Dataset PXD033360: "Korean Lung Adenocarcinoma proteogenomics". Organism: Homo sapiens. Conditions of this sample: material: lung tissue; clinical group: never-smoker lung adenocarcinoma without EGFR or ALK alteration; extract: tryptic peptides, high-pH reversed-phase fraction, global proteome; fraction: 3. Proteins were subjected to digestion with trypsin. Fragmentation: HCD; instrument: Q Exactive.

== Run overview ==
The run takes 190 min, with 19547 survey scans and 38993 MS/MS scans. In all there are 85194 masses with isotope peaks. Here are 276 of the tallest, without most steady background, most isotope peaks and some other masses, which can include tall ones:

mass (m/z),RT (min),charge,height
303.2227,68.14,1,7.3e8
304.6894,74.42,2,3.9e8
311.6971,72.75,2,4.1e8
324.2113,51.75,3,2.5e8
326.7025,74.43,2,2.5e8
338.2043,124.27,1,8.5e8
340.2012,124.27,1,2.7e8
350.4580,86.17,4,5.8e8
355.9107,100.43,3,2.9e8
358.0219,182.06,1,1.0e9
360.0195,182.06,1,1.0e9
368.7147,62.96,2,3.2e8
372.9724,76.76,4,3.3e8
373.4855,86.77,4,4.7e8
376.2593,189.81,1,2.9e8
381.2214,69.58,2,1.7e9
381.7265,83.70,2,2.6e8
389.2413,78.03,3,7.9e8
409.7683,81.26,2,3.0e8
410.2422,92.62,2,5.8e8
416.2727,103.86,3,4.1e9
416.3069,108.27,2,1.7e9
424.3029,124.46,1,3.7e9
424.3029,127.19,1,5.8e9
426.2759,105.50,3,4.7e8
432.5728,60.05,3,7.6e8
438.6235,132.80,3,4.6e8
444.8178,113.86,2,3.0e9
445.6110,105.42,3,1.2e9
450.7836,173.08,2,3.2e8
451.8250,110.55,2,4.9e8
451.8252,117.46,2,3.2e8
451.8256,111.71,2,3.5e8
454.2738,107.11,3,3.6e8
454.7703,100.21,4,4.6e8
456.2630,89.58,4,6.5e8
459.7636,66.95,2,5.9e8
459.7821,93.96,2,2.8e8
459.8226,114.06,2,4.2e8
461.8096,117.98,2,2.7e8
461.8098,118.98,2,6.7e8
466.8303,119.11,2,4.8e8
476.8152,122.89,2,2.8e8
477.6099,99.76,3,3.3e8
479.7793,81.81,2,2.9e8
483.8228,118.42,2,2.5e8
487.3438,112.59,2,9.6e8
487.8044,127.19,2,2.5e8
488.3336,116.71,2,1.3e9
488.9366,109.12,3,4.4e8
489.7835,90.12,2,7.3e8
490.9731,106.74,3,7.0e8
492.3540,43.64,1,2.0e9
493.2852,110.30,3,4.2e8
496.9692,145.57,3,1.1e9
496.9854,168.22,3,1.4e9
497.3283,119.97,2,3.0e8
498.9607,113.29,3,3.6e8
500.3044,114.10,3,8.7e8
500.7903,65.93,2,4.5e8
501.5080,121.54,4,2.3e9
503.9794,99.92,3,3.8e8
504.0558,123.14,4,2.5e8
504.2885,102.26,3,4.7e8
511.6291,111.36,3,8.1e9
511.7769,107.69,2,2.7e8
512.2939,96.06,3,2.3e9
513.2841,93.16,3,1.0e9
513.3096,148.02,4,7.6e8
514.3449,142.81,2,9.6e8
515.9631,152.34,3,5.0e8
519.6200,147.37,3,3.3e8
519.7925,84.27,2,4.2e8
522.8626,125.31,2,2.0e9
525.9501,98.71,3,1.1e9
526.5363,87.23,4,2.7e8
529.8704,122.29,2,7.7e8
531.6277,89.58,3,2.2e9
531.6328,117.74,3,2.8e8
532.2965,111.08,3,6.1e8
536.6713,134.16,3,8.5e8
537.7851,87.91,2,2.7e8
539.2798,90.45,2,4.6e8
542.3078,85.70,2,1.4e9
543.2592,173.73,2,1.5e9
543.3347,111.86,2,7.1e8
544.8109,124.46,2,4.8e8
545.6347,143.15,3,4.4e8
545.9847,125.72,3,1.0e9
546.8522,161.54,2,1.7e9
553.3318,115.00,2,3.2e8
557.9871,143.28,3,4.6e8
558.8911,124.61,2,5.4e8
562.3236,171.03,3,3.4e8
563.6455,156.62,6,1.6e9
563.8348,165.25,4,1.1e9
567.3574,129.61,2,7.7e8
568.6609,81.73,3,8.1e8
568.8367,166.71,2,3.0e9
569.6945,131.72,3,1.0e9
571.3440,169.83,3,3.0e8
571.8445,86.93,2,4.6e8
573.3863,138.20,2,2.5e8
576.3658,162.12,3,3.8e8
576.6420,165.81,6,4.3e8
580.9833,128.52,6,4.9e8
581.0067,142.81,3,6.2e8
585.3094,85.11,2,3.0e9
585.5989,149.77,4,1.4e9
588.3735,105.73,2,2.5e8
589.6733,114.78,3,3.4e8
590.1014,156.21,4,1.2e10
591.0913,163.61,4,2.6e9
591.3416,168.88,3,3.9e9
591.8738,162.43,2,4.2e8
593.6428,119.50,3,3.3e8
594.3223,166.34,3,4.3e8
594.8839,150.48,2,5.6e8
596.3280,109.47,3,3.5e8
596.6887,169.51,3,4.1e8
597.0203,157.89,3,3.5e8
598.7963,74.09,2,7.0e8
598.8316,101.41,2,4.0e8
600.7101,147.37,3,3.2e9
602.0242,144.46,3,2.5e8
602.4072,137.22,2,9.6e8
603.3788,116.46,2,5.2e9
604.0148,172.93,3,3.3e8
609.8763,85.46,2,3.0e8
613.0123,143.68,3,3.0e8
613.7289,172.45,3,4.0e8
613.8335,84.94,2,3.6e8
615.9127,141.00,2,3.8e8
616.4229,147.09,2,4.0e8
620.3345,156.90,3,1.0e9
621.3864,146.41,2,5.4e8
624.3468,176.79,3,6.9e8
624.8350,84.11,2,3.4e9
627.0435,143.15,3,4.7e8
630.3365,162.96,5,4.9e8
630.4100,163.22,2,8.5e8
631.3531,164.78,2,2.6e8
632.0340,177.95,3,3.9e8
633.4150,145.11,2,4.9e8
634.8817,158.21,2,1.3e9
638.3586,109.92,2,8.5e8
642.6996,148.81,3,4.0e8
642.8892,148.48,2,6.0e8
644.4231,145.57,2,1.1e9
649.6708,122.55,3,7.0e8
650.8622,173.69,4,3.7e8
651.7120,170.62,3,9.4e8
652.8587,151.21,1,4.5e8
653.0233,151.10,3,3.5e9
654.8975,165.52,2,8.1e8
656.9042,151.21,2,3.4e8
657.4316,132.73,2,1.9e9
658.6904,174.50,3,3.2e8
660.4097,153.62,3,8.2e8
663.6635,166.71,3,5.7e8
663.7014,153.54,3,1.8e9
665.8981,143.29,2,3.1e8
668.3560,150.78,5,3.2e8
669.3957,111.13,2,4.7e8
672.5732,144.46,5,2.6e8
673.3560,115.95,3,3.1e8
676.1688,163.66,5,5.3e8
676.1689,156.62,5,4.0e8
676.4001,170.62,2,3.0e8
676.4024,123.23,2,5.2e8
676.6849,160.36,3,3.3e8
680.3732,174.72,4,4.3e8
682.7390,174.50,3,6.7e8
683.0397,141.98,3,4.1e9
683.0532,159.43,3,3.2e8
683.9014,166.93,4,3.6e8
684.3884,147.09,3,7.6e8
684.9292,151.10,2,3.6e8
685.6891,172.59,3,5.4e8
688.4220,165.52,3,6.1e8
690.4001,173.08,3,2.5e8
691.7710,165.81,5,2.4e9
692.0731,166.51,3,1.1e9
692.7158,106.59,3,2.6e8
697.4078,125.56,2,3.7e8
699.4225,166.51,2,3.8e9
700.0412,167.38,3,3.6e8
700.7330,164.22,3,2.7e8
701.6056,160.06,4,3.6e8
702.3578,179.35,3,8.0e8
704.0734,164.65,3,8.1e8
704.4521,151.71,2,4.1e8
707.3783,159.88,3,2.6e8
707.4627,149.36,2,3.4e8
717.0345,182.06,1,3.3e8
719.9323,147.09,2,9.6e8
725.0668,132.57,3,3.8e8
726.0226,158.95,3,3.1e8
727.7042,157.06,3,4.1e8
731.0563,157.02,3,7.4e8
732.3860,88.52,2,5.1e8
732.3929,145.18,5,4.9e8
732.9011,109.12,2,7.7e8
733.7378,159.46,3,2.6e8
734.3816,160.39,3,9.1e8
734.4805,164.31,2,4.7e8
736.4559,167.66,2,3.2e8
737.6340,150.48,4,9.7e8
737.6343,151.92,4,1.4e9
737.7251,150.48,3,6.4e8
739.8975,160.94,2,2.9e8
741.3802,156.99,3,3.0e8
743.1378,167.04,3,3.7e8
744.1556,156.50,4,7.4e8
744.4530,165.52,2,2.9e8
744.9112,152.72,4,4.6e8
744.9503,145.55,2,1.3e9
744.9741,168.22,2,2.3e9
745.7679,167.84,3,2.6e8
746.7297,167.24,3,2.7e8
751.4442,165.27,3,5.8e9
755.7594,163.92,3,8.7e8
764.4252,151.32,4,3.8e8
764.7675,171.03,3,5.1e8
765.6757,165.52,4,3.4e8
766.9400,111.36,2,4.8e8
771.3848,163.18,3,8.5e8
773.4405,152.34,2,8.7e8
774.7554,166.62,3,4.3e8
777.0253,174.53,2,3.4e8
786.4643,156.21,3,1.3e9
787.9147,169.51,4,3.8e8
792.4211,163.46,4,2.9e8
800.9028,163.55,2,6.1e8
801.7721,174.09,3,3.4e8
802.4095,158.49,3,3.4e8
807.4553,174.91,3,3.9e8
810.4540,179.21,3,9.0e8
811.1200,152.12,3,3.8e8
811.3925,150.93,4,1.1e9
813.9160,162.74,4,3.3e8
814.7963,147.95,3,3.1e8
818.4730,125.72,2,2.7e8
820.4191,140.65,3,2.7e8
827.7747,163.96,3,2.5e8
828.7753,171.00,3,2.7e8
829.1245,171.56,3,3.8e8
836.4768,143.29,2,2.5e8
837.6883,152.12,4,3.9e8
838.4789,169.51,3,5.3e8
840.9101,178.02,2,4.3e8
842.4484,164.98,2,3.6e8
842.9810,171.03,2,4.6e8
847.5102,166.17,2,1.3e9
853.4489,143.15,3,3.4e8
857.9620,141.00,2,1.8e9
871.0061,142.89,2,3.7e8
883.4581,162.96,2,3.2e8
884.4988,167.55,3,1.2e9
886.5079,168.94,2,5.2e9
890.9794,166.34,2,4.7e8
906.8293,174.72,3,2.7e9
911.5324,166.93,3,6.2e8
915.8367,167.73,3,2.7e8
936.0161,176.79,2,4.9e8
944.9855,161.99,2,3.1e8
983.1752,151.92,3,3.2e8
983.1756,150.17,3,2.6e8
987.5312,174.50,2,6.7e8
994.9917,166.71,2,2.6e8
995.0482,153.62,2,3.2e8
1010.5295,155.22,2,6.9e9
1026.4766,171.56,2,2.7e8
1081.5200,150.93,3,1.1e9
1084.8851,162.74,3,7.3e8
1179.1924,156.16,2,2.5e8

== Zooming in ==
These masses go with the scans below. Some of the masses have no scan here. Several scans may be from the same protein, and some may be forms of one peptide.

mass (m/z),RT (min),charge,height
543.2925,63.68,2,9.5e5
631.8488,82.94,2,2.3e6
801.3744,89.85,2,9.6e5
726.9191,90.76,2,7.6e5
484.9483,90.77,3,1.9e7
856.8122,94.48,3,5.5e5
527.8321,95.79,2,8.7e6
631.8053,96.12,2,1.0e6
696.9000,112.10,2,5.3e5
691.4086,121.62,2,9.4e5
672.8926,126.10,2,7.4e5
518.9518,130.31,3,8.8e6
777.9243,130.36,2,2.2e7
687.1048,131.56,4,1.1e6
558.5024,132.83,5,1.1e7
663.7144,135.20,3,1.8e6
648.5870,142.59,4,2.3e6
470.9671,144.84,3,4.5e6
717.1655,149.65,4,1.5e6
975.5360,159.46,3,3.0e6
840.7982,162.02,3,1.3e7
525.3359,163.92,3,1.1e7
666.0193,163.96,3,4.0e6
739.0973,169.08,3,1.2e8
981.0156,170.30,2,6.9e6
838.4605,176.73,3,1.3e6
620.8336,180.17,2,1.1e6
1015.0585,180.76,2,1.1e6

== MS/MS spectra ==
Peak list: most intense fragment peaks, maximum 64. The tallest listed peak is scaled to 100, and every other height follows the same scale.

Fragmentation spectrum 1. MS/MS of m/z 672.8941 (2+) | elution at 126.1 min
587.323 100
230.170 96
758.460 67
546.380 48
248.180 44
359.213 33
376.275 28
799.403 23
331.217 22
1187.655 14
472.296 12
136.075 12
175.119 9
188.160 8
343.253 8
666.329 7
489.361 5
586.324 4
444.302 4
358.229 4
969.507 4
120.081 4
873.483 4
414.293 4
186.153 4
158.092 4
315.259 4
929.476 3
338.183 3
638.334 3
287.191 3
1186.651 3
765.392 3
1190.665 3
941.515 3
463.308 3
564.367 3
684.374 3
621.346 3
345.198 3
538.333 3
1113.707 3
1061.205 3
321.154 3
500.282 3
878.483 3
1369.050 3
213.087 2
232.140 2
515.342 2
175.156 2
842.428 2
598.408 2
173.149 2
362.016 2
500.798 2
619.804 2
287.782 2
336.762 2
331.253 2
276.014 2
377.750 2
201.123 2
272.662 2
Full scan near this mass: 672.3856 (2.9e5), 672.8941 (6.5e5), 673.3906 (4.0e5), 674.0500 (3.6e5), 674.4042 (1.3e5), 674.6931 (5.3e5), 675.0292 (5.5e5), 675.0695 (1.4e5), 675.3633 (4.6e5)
Matched peaks:
DP internal: 213.087
tag ion: 230.170
a1+: 331.217
b1+: 359.213
y1+: 376.275
a2+: 444.302
b2+: 472.296
y2+: 489.361
y3+: 546.380
b3+: 587.323
b4+: 684.374
y5+: 758.460
b5+: 799.403
y6+: 873.483
a7+: 941.515
b7+: 969.507
Sequences that fit: {"[TMT6plex]-ELDPDGLK[TMT6plex]": "99%"}
From: Protein OS-9 (OS9, Q13438)

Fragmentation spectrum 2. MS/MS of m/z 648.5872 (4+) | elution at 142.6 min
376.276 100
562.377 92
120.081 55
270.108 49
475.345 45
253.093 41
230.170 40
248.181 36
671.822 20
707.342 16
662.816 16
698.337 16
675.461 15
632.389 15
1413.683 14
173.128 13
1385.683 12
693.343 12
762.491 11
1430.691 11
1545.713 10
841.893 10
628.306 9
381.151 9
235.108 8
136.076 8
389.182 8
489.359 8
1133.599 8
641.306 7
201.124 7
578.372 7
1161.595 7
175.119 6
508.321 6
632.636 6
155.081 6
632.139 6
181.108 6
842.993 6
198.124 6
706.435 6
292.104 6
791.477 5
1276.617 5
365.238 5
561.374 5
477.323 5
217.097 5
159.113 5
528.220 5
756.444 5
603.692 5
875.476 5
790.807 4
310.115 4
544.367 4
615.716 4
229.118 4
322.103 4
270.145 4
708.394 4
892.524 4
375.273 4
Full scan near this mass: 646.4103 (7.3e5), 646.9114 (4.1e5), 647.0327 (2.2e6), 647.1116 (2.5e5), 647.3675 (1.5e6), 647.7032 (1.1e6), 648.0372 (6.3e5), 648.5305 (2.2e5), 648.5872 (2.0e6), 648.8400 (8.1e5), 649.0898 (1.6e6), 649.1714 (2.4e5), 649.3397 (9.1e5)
Matched peaks:
Imm-F: 120.081
PG internal: 155.081
SL-CO internal: 173.128
SL internal: 201.124
FS-H2O internal: 217.097
tag ion: 230.170
FS internal: 235.108
b2+: 253.093
PGD internal: 270.108
b3-H2O+: 292.104
b3+: 310.115
y1+: 376.276
b4+: 381.151
y2+: 475.345
b5+: 528.220
y3-H2O+: 544.367
y3+: 562.377
b11++: 628.306
b6+: 641.306
b12-H2O++: 662.816
b12++: 671.822
y4+: 675.461
b13-H2O++: 698.337
b13++: 707.342
y5+: 762.491
b16++: 841.893
a13+: 1385.683
b13+: 1413.683
Sequences that fit: {"HDGAFLIRESESAPGDFSLSVK[TMT6plex]": "99%"}
From: Growth factor receptor-bound protein 2 (GRB2, P62993)

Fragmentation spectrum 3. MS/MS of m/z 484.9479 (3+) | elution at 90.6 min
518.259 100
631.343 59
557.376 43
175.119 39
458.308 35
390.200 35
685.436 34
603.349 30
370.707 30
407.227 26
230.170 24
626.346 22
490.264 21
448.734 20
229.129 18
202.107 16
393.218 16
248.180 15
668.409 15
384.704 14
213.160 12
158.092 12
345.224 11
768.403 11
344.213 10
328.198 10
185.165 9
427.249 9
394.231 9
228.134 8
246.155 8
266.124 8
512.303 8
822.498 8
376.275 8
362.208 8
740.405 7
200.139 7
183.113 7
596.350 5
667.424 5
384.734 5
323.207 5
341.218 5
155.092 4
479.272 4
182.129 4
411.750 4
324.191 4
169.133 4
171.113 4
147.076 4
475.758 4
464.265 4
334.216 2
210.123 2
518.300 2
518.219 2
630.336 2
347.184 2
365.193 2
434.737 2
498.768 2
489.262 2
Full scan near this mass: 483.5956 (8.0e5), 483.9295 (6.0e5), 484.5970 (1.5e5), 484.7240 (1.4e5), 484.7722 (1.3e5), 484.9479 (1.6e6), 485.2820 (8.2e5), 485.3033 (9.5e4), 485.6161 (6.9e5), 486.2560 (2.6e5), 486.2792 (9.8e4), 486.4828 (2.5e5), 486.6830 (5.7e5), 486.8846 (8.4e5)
Matched peaks:
y1-NH3+: 158.092
VA internal: 171.113
y1+: 175.119
VI-CO internal: 185.165
QV-CO internal: 200.139
VI internal: 213.160
QV internal: 228.134
y2-NH3+: 229.129
tag ion: 230.170
y2+: 246.155
HQ internal: 266.124
y3-NH3+: 328.198
QVI internal: 341.218
y3+: 345.224
a1+: 362.208
HQV internal: 365.193
b4++: 384.704
b1+: 390.200
y7++: 411.750
b5++: 448.734
y4+: 458.308
precursor-NH3+++: 479.272
b6-H2O++: 489.262
a2+: 490.264
b2+: 518.259
y5+: 557.376
a3+: 603.349
b3+: 631.343
y6-NH3+: 668.409
y6+: 685.436
a4+: 740.405
b4+: 768.403
y7+: 822.498
Sequences that fit: {"[TMT6plex]-C[Carbamidomethyl]QLHQVIVAR": "99%"}
From: Calpain-2 catalytic subunit (CAPN2, P17655)

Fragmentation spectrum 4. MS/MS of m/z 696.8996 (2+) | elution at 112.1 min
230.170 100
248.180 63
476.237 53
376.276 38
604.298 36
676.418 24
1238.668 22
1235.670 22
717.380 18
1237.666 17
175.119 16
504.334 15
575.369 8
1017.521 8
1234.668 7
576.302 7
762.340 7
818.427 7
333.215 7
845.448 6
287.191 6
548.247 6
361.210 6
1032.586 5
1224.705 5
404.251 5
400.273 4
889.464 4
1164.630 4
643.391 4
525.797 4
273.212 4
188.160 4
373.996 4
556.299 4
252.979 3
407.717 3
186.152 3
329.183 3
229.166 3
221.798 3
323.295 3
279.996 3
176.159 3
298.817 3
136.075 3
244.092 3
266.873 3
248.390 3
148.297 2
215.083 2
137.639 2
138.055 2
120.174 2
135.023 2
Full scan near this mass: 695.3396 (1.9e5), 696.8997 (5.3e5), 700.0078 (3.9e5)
Matched peaks:
tag ion: 230.170
a1+: 333.215
b1+: 361.210
y1+: 376.276
b2+: 476.237
y2+: 504.334
y3+: 575.369
a3+: 576.302
b3+: 604.298
y4+: 676.418
b4+: 717.380
b5+: 818.427
b6+: 889.464
b7+: 1017.521
y7+: 1032.586
Sequences that fit: {"[TMT6plex]-MDQITAQK[TMT6plex]": "99%"}
From: Synaptopodin-2 (SYNPO2, Q9UMS6)

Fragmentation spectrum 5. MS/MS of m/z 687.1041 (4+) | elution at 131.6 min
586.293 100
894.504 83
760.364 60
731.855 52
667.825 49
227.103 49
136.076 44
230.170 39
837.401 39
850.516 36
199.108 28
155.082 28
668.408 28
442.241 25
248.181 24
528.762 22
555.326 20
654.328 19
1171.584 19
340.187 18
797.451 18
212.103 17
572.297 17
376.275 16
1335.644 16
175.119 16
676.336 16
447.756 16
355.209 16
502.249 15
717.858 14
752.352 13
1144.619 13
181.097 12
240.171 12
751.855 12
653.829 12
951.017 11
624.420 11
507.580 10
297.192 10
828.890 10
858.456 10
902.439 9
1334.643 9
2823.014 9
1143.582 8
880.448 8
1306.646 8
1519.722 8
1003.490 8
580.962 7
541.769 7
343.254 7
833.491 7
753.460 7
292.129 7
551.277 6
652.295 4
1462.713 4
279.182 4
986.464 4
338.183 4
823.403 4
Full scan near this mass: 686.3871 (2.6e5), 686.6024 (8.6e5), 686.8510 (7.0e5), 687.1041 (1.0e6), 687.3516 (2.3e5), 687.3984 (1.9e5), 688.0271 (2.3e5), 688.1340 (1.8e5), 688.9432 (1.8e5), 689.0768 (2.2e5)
Matched peaks:
Imm-Y: 136.076
y1+: 175.119
GPG internal: 212.103
tag ion: 230.170
IPE internal: 340.187
y3-CH4SO+: 355.209
y4-CH4SO+: 442.241
b6++: 502.249
b7-H2O++: 541.769
y5-CH4SO+: 555.326
b8++: 586.293
b9++: 667.825
y6-CH4SO+: 668.408
b10++: 731.855
b11-NH3++: 751.855
b11-NH3++ iso1: 752.352
b11++: 760.364
y7-CH4SO+: 797.451
b13-NH3++: 828.890
b13++: 837.401
y8-CH4SO+: 894.504
b5+: 902.439
b6-NH3+: 986.464
b6+: 1003.490
a8+: 1143.582
b8+: 1171.584
a9+: 1306.646
b9+: 1334.643
b9+ iso1: 1335.644
b10+: 1462.713
b11+: 1519.722
Sequences that fit: {"[TMT6plex]-EREEETPAYQGPGIPELLSPM[Oxidation]R as its M+1 isotope": "75%"}
From: Protein OS-9 (OS9, Q13438), if the peptide is right

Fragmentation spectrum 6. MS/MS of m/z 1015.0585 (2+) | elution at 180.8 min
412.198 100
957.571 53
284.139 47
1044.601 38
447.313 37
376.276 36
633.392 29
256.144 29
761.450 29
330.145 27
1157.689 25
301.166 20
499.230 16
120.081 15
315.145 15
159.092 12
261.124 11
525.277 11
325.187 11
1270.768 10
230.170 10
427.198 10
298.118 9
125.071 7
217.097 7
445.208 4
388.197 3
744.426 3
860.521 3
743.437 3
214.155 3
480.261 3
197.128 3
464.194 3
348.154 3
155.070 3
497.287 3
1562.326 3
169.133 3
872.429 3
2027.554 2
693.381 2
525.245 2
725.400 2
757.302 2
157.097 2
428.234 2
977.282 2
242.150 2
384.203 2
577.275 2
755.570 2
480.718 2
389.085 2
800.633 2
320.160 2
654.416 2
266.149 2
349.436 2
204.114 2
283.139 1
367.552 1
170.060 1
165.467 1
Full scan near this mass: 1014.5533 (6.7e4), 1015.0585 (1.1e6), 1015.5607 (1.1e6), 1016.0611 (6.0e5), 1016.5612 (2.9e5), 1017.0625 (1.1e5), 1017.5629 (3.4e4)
Matched peaks:
Imm-F: 120.081
Imm-W: 159.092
PV-CO internal: 169.133
PV internal: 197.128
QI-CO internal: 214.155
tag ion: 230.170
QI internal: 242.150
PW-CO internal: 256.144
b2+: 261.124
PW internal: 284.139
WQ internal: 315.145
a3+: 320.160
PVQ internal: 325.187
b3-H2O+: 330.145
b3+: 348.154
y1+: 376.276
PWQ internal: 412.198
b4-H2O+: 427.198
b4+: 445.208
y2+: 447.313
SPWQ internal: 499.230
y3+: 633.392
PWQILS internal: 725.400
y4-H2O+: 743.437
y4-NH3+: 744.426
y4+: 761.450
y5+: 860.521
b7+: 872.429
y6+: 957.571
y7+: 1044.601
y8+: 1157.689
y9+: 1270.768
Sequences that fit: {"[Acetyl]-AFSPWQILSPVQWAK[TMT6plex]": "99%"}
From: Transforming acidic coiled-coil-containing protein 1 (TACC1, O75410)

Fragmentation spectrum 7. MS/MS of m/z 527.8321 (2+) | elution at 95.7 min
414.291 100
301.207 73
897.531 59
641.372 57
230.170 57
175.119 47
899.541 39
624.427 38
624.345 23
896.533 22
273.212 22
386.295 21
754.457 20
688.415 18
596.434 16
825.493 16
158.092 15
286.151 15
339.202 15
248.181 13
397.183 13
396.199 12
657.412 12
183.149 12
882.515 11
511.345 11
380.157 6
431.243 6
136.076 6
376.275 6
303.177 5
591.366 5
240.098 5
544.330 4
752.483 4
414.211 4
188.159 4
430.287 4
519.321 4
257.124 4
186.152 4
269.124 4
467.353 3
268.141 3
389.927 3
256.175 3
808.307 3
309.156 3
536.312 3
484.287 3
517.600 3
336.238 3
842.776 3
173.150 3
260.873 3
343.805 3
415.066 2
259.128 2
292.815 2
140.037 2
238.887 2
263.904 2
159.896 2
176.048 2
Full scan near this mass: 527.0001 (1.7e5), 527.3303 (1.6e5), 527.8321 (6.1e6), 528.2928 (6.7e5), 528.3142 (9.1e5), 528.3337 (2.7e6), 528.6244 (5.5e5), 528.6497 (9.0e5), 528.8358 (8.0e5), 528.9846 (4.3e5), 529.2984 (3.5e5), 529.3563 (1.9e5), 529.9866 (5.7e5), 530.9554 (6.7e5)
Matched peaks:
y1-NH3+: 158.092
y1+: 175.119
tag ion: 230.170
QQ internal: 257.124
a1+: 273.212
y2-NH3+: 286.151
b1+: 301.207
y2+: 303.177
PIQ internal: 339.202
a2+: 386.295
y3-NH3+: 414.211
b2+: 414.291
b3+: 511.345
precursor-NH3++: 519.321
a4+: 596.434
y5-NH3+: 624.345
b4+: 624.427
y5+: 641.372
b5+: 752.483
y6+: 754.457
Sequences that fit: {"[TMT6plex]-AIPIQQR": "99%"}
From: Utrophin (UTRN, P46939)

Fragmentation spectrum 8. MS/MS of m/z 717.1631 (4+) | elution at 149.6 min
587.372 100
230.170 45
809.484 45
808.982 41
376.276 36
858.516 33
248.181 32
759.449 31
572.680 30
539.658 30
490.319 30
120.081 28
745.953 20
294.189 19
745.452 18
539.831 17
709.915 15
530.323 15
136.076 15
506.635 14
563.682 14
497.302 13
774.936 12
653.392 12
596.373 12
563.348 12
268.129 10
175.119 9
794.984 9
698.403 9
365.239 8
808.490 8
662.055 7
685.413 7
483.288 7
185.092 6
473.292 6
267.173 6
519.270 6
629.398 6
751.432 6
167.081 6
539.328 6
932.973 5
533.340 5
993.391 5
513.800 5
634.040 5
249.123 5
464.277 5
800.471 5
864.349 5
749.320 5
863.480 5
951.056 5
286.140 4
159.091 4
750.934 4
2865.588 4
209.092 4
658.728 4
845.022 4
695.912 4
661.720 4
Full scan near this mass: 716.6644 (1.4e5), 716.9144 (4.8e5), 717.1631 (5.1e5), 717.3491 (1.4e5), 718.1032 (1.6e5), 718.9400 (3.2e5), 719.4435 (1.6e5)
Matched peaks:
Imm-F: 120.081
Imm-Y: 136.076
tag ion: 230.170
PST-H2O internal: 268.129
PST internal: 286.140
y3++: 294.189
y1+: 376.276
y2-NH3+: 473.292
y2+: 490.319
y3+: 587.372
b8++: 695.912
y4-H2O+: 698.403
y5+: 863.480
Sequences that fit: {"[TMT6plex]-FK[TMT6plex]LPPGEYILVPSTFEPNK[TMT6plex] as its M+2 isotope": "90%"}
From: Calpain-2 catalytic subunit (CAPN2, P17655)

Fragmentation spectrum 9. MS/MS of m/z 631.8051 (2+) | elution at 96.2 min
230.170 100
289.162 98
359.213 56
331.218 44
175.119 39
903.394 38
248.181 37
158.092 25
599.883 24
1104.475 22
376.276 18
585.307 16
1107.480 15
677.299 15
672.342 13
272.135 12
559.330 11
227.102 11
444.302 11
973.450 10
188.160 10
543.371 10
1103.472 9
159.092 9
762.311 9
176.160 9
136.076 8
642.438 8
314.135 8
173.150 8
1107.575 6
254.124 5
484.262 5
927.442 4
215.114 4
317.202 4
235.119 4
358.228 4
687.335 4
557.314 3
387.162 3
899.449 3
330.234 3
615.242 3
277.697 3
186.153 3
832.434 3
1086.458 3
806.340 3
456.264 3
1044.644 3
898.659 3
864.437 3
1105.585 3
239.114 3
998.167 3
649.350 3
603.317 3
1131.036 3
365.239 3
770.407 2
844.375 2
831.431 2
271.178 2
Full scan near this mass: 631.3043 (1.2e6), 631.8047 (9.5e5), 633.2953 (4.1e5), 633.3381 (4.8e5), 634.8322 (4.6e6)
Matched peaks:
y1-NH3+: 158.092
Imm-W: 159.092
y1+: 175.119
y2-NH3+: 215.114
PE internal: 227.102
tag ion: 230.170
y3-NH3+: 272.135
y3+: 289.162
PES internal: 314.135
a1+: 331.218
b1+: 359.213
y4-NH3+: 387.162
b2+: 456.264
a3+: 557.314
b3+: 585.307
PESWD internal: 615.242
b4+: 672.342
y6+: 677.299
y7+: 806.340
y8+: 903.394
b6+: 973.450
Sequences that fit: {"[TMT6plex]-EPESWDGGR as its M+1 isotope": "99%"}
From: Rho guanine nucleotide exchange factor 5 (ARHGEF5, Q12774) (or a close relative)

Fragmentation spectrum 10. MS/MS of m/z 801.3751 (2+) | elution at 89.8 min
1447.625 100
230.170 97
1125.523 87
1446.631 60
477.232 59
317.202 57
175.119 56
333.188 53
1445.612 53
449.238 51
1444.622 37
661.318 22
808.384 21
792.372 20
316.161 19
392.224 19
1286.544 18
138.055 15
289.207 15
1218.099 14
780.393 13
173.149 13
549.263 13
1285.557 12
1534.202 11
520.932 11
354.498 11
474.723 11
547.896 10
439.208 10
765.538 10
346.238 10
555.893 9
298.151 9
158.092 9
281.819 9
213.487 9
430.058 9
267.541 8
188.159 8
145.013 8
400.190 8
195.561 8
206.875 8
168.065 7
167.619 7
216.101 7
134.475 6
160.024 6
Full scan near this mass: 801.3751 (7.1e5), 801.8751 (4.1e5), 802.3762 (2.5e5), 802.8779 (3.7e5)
Matched peaks:
y1-NH3+: 158.092
y1+: 175.119
tag ion: 230.170
a1+: 289.207
y3-NH3+: 316.161
b1+: 317.202
y3+: 333.188
a2+: 449.238
b2+: 477.232
y5+: 549.263
b4+: 661.318
a5+: 780.393
precursor-H2O++: 792.372
b5+: 808.384
y11+: 1125.523
y12+: 1285.557
Sequences that fit: {"[TMT6plex]-SC[Carbamidomethyl]PSFSASSEGTR": "95%"}
From: Deoxycytidine kinase (DCK, P27707)

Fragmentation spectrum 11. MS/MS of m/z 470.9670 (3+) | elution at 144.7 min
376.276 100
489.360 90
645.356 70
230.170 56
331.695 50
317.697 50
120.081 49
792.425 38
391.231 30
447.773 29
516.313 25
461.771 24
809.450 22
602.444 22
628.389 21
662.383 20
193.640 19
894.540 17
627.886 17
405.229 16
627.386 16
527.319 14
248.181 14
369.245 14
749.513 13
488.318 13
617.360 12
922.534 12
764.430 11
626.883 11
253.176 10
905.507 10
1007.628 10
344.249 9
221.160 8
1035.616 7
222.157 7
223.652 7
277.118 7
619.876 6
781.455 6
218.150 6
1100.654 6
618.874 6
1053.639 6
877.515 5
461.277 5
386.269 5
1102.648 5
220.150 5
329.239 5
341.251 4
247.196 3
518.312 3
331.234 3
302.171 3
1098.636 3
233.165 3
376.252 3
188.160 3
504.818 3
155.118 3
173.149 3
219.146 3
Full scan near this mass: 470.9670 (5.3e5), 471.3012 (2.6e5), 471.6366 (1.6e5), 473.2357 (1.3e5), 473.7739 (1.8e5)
Matched peaks:
Imm-F: 120.081
b1++: 193.640
tag ion: 230.170
FE internal: 277.118
b3++: 331.695
y1+: 376.276
b1+: 386.269
b4++: 405.229
b5++: 461.771
y2+: 489.360
b2-NH3+: 516.313
b6++: 518.312
y3+: 602.444
b3-NH3+: 645.356
b3+: 662.383
y4+: 749.513
a4+: 781.455
b4-NH3+: 792.425
b4+: 809.450
a5+: 894.540
b5-NH3+: 905.507
b5+: 922.534
a6+: 1007.628
b6+: 1035.616
Sequences that fit: {"[TMT6plex]-RFEFLLK[TMT6plex]": "99%"}
From: SWI/SNF-related matrix-associated actin-dependent regulator of chromatin subfamily A member 1 (SMARCA1, P28370)

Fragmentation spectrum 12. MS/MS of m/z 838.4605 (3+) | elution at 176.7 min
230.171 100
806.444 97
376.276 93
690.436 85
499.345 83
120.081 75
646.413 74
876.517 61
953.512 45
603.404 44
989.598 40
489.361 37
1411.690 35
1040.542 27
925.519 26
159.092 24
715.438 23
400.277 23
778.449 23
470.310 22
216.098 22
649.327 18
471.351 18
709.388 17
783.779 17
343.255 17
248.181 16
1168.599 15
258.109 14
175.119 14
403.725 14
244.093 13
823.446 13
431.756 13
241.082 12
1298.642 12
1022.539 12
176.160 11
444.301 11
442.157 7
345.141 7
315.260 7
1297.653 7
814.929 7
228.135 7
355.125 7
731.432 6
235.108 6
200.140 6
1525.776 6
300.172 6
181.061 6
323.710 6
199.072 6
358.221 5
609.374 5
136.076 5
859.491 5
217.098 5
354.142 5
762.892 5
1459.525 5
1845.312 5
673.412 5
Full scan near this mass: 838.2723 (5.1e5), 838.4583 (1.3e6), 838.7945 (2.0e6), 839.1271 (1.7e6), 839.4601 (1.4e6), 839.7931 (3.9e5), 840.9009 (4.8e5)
Matched peaks:
Imm-F: 120.081
Imm-W: 159.092
NI-CO internal: 200.140
SQ internal: 216.098
FS-H2O internal: 217.098
NI internal: 228.135
tag ion: 230.171
FS internal: 235.108
EN internal: 244.093
QE internal: 258.109
IW internal: 300.172
a1+: 315.260
b1+: 343.255
SQE internal: 345.141
y1+: 376.276
b2+: 400.277
a3+: 471.351
y2+: 489.361
b3+: 499.345
y3+: 603.404
b4+: 646.413
y4-NH3+: 673.412
y4+: 690.436
a5+: 778.449
b5+: 806.444
y5-NH3+: 859.491
y5+: 876.517
a6+: 925.519
b6+: 953.512
y6+: 989.598
b7-H2O+: 1022.539
b7+: 1040.542
b8+: 1168.599
b9+: 1297.653
b10+: 1411.690
Sequences that fit: {"[TMT6plex]-LGVFC[Carbamidomethyl]FSQENIIWSNLK[TMT6plex]": "99%"}
From: Thrombospondin-4 (THBS4, P35443)

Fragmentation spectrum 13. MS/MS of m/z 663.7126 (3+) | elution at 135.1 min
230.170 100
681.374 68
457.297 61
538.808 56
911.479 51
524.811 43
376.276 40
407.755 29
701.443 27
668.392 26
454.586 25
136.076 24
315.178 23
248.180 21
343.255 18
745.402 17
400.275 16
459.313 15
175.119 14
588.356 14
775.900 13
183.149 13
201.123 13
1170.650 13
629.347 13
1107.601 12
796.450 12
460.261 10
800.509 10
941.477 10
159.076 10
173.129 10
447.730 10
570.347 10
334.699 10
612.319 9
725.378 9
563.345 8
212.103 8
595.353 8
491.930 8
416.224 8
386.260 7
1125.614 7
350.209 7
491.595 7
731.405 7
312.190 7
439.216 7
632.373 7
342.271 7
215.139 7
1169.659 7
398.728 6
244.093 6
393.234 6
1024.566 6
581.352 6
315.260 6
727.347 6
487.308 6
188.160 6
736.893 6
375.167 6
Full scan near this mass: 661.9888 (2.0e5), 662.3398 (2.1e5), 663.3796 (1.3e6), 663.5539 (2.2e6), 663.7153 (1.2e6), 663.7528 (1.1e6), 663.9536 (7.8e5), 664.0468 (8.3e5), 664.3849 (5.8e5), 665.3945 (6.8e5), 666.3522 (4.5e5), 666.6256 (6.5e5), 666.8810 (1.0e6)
Matched peaks:
GGP internal: 212.103
tag ion: 230.170
a1+: 315.260
b1+: 343.255
y1+: 376.276
b2+: 400.275
b3+: 457.297
y2-CH4SO+: 459.313
y3-CH4SO+: 588.356
b5+: 668.392
y4-CH4SO+: 701.443
b6+: 796.450
y5-CH4SO+: 800.509
b7+: 911.479
b8+: 1024.566
b9-H2O+: 1107.601
b9+: 1125.614
Sequences that fit: {"[TMT6plex]-LGGPNQDLTVLEM[Oxidation]K[TMT6plex]": "90%"}
From: Protein OS-9 (OS9, Q13438)

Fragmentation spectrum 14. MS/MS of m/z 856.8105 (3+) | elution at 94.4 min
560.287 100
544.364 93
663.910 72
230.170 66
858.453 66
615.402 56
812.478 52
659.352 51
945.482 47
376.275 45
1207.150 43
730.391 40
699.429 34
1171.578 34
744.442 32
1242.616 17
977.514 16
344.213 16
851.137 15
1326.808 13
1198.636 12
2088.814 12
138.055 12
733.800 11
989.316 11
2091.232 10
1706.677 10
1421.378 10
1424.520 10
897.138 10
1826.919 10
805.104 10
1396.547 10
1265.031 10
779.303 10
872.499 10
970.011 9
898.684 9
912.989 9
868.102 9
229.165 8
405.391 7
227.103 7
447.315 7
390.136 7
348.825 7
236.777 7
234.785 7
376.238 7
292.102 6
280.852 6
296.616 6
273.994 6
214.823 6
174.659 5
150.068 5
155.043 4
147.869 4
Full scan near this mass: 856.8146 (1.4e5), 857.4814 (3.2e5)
Matched peaks:
PE internal: 227.103
tag ion: 230.170
b1+: 344.213
y1+: 376.275
y2+: 447.315
y3+: 544.364
b3+: 560.287
y4+: 615.402
b4+: 659.352
y8++: 663.910
y9++: 699.429
b5+: 730.391
y5+: 744.442
y11++: 812.478
precursor-NH3+++: 851.137
b6+: 858.453
y6+: 872.499
b13++: 912.989
b7+: 945.482
b14++: 977.514
b9+: 1171.578
b10+: 1242.616
y8+: 1326.808
Sequences that fit: {"[TMT6plex]-NTDVAQSPEAPK[TMT6plex]QEAPAK[TMT6plex]": "99%"}
From: Ribosome-binding protein 1 (RRBP1, Q9P2E9)

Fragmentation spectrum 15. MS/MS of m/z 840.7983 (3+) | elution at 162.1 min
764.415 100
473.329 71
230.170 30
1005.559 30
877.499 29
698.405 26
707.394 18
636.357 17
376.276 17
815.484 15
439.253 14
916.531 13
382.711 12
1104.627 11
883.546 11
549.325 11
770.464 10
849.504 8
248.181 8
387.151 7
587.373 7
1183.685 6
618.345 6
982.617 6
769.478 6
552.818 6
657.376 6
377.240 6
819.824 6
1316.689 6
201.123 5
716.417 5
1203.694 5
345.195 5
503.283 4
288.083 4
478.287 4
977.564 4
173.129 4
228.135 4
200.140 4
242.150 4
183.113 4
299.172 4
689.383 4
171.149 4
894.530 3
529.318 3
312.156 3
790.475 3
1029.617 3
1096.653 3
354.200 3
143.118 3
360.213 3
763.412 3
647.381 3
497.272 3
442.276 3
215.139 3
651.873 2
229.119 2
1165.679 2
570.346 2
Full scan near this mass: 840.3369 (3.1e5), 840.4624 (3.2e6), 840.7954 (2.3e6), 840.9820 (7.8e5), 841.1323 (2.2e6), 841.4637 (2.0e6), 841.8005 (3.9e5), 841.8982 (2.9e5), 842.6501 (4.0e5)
Matched peaks: nothing assigned
Sequences that fit: no confident match

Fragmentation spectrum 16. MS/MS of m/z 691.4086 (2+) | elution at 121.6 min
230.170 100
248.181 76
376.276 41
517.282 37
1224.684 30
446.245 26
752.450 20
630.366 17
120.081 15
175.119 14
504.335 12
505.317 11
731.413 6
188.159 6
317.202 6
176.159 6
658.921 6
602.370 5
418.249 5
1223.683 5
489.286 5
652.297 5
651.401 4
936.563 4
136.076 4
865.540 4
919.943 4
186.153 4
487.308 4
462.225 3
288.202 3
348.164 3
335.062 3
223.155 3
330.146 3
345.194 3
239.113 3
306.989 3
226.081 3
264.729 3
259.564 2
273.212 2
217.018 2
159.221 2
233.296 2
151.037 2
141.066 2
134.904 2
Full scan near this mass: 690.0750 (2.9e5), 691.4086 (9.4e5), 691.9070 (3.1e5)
Matched peaks:
Imm-F: 120.081
tag ion: 230.170
b1+: 317.202
y1+: 376.276
a2+: 418.249
b2+: 446.245
y2-NH3+: 487.308
a3+: 489.286
y2+: 504.335
b3+: 517.282
a4+: 602.370
b4+: 630.366
y3+: 651.401
b5+: 731.413
y4+: 752.450
y5+: 865.540
Sequences that fit: {"[TMT6plex]-SEAITFQK[TMT6plex]": "99%"}
From: Calpain-2 catalytic subunit (CAPN2, P17655)

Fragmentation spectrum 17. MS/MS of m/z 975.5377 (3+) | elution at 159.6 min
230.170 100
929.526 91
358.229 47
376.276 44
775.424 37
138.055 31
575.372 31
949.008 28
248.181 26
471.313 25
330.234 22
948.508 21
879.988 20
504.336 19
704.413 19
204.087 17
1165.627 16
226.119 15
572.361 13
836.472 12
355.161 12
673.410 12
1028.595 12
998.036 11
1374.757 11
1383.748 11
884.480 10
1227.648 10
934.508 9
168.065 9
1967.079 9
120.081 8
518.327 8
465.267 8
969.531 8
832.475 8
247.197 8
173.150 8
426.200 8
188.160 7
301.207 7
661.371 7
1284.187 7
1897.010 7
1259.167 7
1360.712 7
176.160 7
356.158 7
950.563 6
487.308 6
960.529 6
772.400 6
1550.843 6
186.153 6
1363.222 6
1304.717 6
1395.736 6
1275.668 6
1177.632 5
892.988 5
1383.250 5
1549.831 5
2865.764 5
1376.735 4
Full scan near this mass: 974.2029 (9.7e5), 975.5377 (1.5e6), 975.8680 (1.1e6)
Matched peaks:
Imm-F: 120.081
PQ internal: 226.119
tag ion: 230.170
a1+: 330.234
PQE internal: 355.161
b1+: 358.229
y1+: 376.276
PQEA internal: 426.200
y6++: 465.267
b2+: 471.313
y2-NH3+: 487.308
y2+: 504.336
b3+: 572.361
y3+: 575.372
b9++: 661.371
b4+: 673.410
y4+: 704.413
b11++: 775.424
y5+: 832.475
b5+: 836.472
y13++: 879.988
b13++: 884.480
y6+: 929.526
b14++: 948.508
b14++ iso1: 949.008
precursor-NH3+++: 969.531
b15++: 998.036
y7+: 1028.595
b8+: 1165.627
b9-NH3+: 1304.717
y10+: 1374.757
b11+: 1549.831
b11+ iso1: 1550.843
Sequences that fit: {"[TMT6plex]-QLTTYLTDRIDAFQVPQEAQK[TMT6plex] as its M+1 isotope": "99%"}
From: Utrophin (UTRN, P46939)

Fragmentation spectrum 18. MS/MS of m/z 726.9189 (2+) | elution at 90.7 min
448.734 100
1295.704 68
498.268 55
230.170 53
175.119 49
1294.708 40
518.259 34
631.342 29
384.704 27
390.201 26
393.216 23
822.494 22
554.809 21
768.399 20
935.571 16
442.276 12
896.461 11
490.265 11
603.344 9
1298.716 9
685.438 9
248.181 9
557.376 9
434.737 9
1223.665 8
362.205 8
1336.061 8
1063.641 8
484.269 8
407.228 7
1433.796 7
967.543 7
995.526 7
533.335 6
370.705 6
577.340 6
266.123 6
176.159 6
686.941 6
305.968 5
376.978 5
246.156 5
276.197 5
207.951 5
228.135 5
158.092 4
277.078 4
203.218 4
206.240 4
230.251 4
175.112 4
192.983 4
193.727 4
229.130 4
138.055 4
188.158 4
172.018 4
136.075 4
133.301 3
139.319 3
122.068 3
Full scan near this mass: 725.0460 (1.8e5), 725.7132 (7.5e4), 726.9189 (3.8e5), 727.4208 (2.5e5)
The same neutral mass as scan 3, in a different charge state and at about the same time. The peaks in common include scan 3's b3+, b4+, b5++, y1+, y2+, y5+, y6+ and y7+.
Matched peaks:
y1-NH3+: 158.092
y1+: 175.119
QV internal: 228.135
y2-NH3+: 229.130
tag ion: 230.170
y2+: 246.156
HQ internal: 266.123
a1+: 362.205
b1+: 390.201
b5++: 448.734
a2+: 490.265
b6++: 498.268
b2+: 518.259
b7++: 554.809
y5+: 557.376
a3+: 603.344
b3+: 631.342
y6+: 685.438
b4+: 768.399
y7+: 822.494
b5+: 896.461
y8+: 935.571
b6+: 995.526
y9+: 1063.641
Sequences that fit: {"[TMT6plex]-C[Carbamidomethyl]QLHQVIVAR": "99%"}
From: Calpain-2 catalytic subunit (CAPN2, P17655)

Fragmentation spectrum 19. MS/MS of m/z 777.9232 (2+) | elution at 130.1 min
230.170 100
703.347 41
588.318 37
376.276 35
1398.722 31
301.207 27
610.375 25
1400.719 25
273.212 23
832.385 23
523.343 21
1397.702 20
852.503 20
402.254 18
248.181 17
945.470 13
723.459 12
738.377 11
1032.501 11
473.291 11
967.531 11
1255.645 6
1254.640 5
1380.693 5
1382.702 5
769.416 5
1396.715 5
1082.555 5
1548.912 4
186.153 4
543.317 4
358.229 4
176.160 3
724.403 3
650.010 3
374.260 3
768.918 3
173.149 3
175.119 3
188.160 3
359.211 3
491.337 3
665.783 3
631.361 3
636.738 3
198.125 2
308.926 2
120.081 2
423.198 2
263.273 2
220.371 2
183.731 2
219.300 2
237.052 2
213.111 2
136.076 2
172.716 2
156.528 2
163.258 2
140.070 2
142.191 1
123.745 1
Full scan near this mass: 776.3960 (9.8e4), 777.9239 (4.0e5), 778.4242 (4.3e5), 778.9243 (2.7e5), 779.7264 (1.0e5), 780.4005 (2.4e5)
Matched peaks:
Imm-F: 120.081
tag ion: 230.170
a1+: 273.212
b1+: 301.207
a2+: 374.260
y1+: 376.276
b2+: 402.254
b3+: 473.291
y2+: 523.343
b4+: 588.318
y3+: 610.375
b5+: 703.347
y4+: 723.459
precursor-H2O++: 768.918
precursor-NH3++: 769.416
b6+: 832.385
y5+: 852.503
b7+: 945.470
y6+: 967.531
b8+: 1032.501
y7+: 1082.555
y9+: 1254.640
y9+ iso1: 1255.645
Sequences that fit: {"[TMT6plex]-ATADDELSFK[TMT6plex]": "99%"}
From: Growth factor receptor-bound protein 2 (GRB2, P62993)

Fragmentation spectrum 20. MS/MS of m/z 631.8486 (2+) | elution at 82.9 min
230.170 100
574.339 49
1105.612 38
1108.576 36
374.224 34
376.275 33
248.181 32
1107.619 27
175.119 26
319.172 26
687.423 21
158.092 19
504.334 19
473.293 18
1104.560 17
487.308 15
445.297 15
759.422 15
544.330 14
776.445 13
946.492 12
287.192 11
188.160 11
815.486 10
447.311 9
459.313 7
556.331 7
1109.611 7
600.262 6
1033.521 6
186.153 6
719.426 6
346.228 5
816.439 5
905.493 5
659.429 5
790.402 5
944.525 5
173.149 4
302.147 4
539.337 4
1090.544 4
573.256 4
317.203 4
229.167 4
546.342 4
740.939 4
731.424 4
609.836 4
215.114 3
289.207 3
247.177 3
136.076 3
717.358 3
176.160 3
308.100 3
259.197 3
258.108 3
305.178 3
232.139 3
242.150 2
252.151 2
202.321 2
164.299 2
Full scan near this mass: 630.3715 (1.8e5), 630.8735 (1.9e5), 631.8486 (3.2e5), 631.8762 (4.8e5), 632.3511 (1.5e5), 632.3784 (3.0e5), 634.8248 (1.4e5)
Matched peaks:
y1-NH3+: 158.092
y1+: 175.119
y2-NH3+: 215.114
tag ion: 230.170
y2+: 232.139
a1+: 289.207
y3-NH3+: 302.147
b1+: 317.203
y3+: 319.172
a2+: 346.228
b2+: 374.224
a3+: 445.297
b3+: 473.293
a4+: 546.342
b4-H2O+: 556.331
b4+: 574.339
a5+: 659.429
b5+: 687.423
y7+: 790.402
b6+: 815.486
b7+: 944.525
y9+: 946.492
Sequences that fit: {"[TMT6plex]-SGVTIQESGR": "99%"}
From: a variant or close relative of Synaptopodin-2 (SYNPO2, Q9UMS6)
Looks chimeric with: [TMT6plex]-GSLGSQGAK[TMT6plex], charge 2, m/z 631.88; its peaks: y1+ 376.275, y2+ 447.311, b3+ 487.308, y3+ 504.334, b4+ 544.330, y5+ 719.426, b6+ 759.422, y6+ 776.445, b7+ 816.439

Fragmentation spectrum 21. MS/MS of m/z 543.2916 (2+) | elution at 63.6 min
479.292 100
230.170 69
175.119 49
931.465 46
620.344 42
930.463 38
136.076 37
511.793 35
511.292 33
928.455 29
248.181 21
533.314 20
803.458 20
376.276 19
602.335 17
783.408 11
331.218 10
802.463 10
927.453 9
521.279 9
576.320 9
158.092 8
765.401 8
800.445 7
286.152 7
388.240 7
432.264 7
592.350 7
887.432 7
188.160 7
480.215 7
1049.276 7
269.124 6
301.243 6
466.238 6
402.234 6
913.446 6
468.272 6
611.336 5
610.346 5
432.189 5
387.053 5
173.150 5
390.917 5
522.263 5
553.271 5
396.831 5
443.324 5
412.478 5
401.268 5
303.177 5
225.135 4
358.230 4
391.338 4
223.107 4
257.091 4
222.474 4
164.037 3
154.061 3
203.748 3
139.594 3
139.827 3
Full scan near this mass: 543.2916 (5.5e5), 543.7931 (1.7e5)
Matched peaks:
Imm-Y: 136.076
y1-NH3+: 158.092
y1+: 175.119
tag ion: 230.170
y2-NH3+: 286.152
y2+: 303.177
b1+: 331.218
b2+: 432.264
y3+: 466.238
b3+: 533.314
y4+: 553.271
a4+: 592.350
b4-H2O+: 602.335
b4+: 620.344
b5-H2O+: 765.401
b5+: 783.408
Sequences that fit: {"[TMT6plex]-TTTSYQR": "99%"}
From: Synaptopodin-2 (SYNPO2, Q9UMS6)

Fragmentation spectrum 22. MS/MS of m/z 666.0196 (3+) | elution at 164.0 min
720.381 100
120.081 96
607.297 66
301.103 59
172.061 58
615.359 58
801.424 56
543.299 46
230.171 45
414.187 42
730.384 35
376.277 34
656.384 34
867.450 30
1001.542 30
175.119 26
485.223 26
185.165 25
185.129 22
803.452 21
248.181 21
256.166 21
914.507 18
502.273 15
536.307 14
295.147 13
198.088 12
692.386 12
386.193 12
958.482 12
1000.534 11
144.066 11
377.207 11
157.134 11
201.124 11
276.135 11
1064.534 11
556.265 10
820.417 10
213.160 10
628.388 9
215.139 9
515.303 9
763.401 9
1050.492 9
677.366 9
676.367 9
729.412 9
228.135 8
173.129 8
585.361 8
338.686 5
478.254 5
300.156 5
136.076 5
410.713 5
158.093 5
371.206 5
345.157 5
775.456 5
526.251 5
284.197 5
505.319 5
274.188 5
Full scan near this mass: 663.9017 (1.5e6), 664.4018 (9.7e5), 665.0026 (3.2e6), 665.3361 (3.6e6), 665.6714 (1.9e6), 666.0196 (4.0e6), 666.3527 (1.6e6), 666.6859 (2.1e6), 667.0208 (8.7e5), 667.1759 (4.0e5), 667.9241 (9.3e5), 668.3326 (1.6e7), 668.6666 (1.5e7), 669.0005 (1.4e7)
Matched peaks:
Imm-F: 120.081
LA-CO internal: 157.134
y1-NH3+: 158.093
SL-CO internal: 173.129
y1+: 175.119
LA internal: 185.129
SL internal: 201.124
LN internal: 228.135
tag ion: 230.171
y2+: 274.188
FQ internal: 276.135
LAD internal: 300.156
y3-NH3+: 371.206
b1+: 377.207
b2+: 478.254
y4+: 502.273
b3-CH4SO+: 543.299
b3+: 607.297
y5+: 615.359
b4-CH4SO+: 656.384
a4+: 692.386
b4+: 720.381
y6+: 730.384
y7+: 801.424
b5-CH4SO+: 803.452
b5+: 867.450
y8+: 914.507
y9+: 1001.542
b7-H2O+: 1064.534
Sequences that fit: {"[TMT6plex]-M[Oxidation]TELFQSLADLNNVR": "99%"}
From: Utrophin (UTRN, P46939)

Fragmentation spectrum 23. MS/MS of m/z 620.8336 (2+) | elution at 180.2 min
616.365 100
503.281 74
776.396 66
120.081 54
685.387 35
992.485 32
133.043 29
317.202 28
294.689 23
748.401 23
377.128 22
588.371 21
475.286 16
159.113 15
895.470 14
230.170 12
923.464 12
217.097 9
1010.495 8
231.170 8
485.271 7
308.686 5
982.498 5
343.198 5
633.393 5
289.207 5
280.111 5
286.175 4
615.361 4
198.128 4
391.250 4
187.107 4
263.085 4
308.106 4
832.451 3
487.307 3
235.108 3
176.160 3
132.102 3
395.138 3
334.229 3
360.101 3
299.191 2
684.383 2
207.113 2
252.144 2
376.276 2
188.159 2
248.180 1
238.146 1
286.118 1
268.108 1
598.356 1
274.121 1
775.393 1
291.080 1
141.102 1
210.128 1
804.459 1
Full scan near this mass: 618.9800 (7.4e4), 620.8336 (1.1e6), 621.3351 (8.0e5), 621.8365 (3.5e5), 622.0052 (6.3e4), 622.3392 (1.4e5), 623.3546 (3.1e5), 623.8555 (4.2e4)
Matched peaks:
Imm-F: 120.081
y1+: 132.102
Imm-C(cam): 133.043
SV-CO internal: 159.113
SV internal: 187.107
FS-CO internal: 207.113
FS-H2O internal: 217.097
tag ion: 230.170
y2+: 231.170
FS internal: 235.108
LC[Carbamidomethyl] internal: 274.121
C[Carbamidomethyl]F-CO internal: 280.111
a1+: 289.207
C[Carbamidomethyl]F internal: 308.106
b1+: 317.202
C[Carbamidomethyl]FS-H2O internal: 377.128
C[Carbamidomethyl]FS internal: 395.138
a2+: 475.286
b2-H2O+: 485.271
b2+: 503.281
a3+: 588.371
b3-H2O+: 598.356
b3+: 616.365
a4+: 748.401
b4+: 776.396
a5+: 895.470
b5+: 923.464
a6+: 982.498
b6-H2O+: 992.485
b6+: 1010.495
Sequences that fit: {"[TMT6plex]-SWLC[Carbamidomethyl]FSVL": "99%"}
From: Calpain-2 catalytic subunit (CAPN2, P17655)

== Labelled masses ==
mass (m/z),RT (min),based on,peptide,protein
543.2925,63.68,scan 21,[TMT6plex]-TTTSYQR,SYNPO2
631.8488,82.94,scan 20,[TMT6plex]-SGVTIQESGR,a variant or close relative of SYNPO2
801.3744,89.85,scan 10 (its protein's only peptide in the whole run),[TMT6plex]-SC[Carbamidomethyl]PSFSASSEGTR,DCK (rests on one peptide)
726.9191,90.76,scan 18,[TMT6plex]-C[Carbamidomethyl]QLHQVIVAR,CAPN2
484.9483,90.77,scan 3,[TMT6plex]-C[Carbamidomethyl]QLHQVIVAR,CAPN2
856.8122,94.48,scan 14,[TMT6plex]-NTDVAQSPEAPK[TMT6plex]QEAPAK[TMT6plex],RRBP1
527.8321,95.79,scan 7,[TMT6plex]-AIPIQQR,UTRN
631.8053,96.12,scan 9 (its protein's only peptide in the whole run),[TMT6plex]-EPESWDGGR as its M+1 isotope,ARHGEF5 (or a close relative) (rests on one peptide)
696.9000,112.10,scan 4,[TMT6plex]-MDQITAQK[TMT6plex],SYNPO2
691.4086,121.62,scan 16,[TMT6plex]-SEAITFQK[TMT6plex],CAPN2
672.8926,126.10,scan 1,[TMT6plex]-ELDPDGLK[TMT6plex],OS9
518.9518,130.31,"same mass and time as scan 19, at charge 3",[TMT6plex]-ATADDELSFK[TMT6plex],GRB2
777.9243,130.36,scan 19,[TMT6plex]-ATADDELSFK[TMT6plex],GRB2
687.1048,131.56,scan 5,[TMT6plex]-EREEETPAYQGPGIPELLSPM[Oxidation]R as its M+1 isotope (uncertain),"OS9, if the peptide is right"
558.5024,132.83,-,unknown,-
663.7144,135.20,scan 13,[TMT6plex]-LGGPNQDLTVLEM[Oxidation]K[TMT6plex],OS9
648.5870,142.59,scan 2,HDGAFLIRESESAPGDFSLSVK[TMT6plex],GRB2
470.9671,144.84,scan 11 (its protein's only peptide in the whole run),[TMT6plex]-RFEFLLK[TMT6plex],SMARCA1 (rests on one peptide)
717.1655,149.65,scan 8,[TMT6plex]-FK[TMT6plex]LPPGEYILVPSTFEPNK[TMT6plex] as its M+2 isotope,CAPN2
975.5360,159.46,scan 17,[TMT6plex]-QLTTYLTDRIDAFQVPQEAQK[TMT6plex] as its M+1 isotope,UTRN
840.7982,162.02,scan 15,unknown,-
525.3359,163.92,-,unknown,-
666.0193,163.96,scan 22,[TMT6plex]-M[Oxidation]TELFQSLADLNNVR,UTRN
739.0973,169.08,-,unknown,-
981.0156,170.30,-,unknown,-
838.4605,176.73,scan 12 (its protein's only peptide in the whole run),[TMT6plex]-LGVFC[Carbamidomethyl]FSQENIIWSNLK[TMT6plex],THBS4 (rests on one peptide)
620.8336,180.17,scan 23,[TMT6plex]-SWLC[Carbamidomethyl]FSVL,CAPN2
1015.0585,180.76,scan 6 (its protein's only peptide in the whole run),[Acetyl]-AFSPWQILSPVQWAK[TMT6plex],TACC1 (rests on one peptide)

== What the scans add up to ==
- Scans 1 and 13: 2 peptides of Protein OS-9 (OS9, Q13438). These scans cover residues 474-481 and 550-563 of its 667 residues. Scan 5 may belong here too.
- Scans 2 and 19: 2 peptides of Growth factor receptor-bound protein 2 (GRB2, P62993). These scans cover residues 11-20 and 79-100 of its 217 residues.
- Scans 3, 8, 16, 18 and 23: 4 peptides of Calpain-2 catalytic subunit (CAPN2, P17655). These scans cover residues 250-257, 475-493, 640-649 and 693-700 of its 700 residues.
- Scans 4, 20 and 21: 3 peptides of Synaptopodin-2 (SYNPO2, Q9UMS6) or of its close relatives.
- Scans 7, 17 and 22: 3 peptides of Utrophin (UTRN, P46939). These scans cover residues 1359-1379, 1848-1854 and 2845-2859 of its 3433 residues.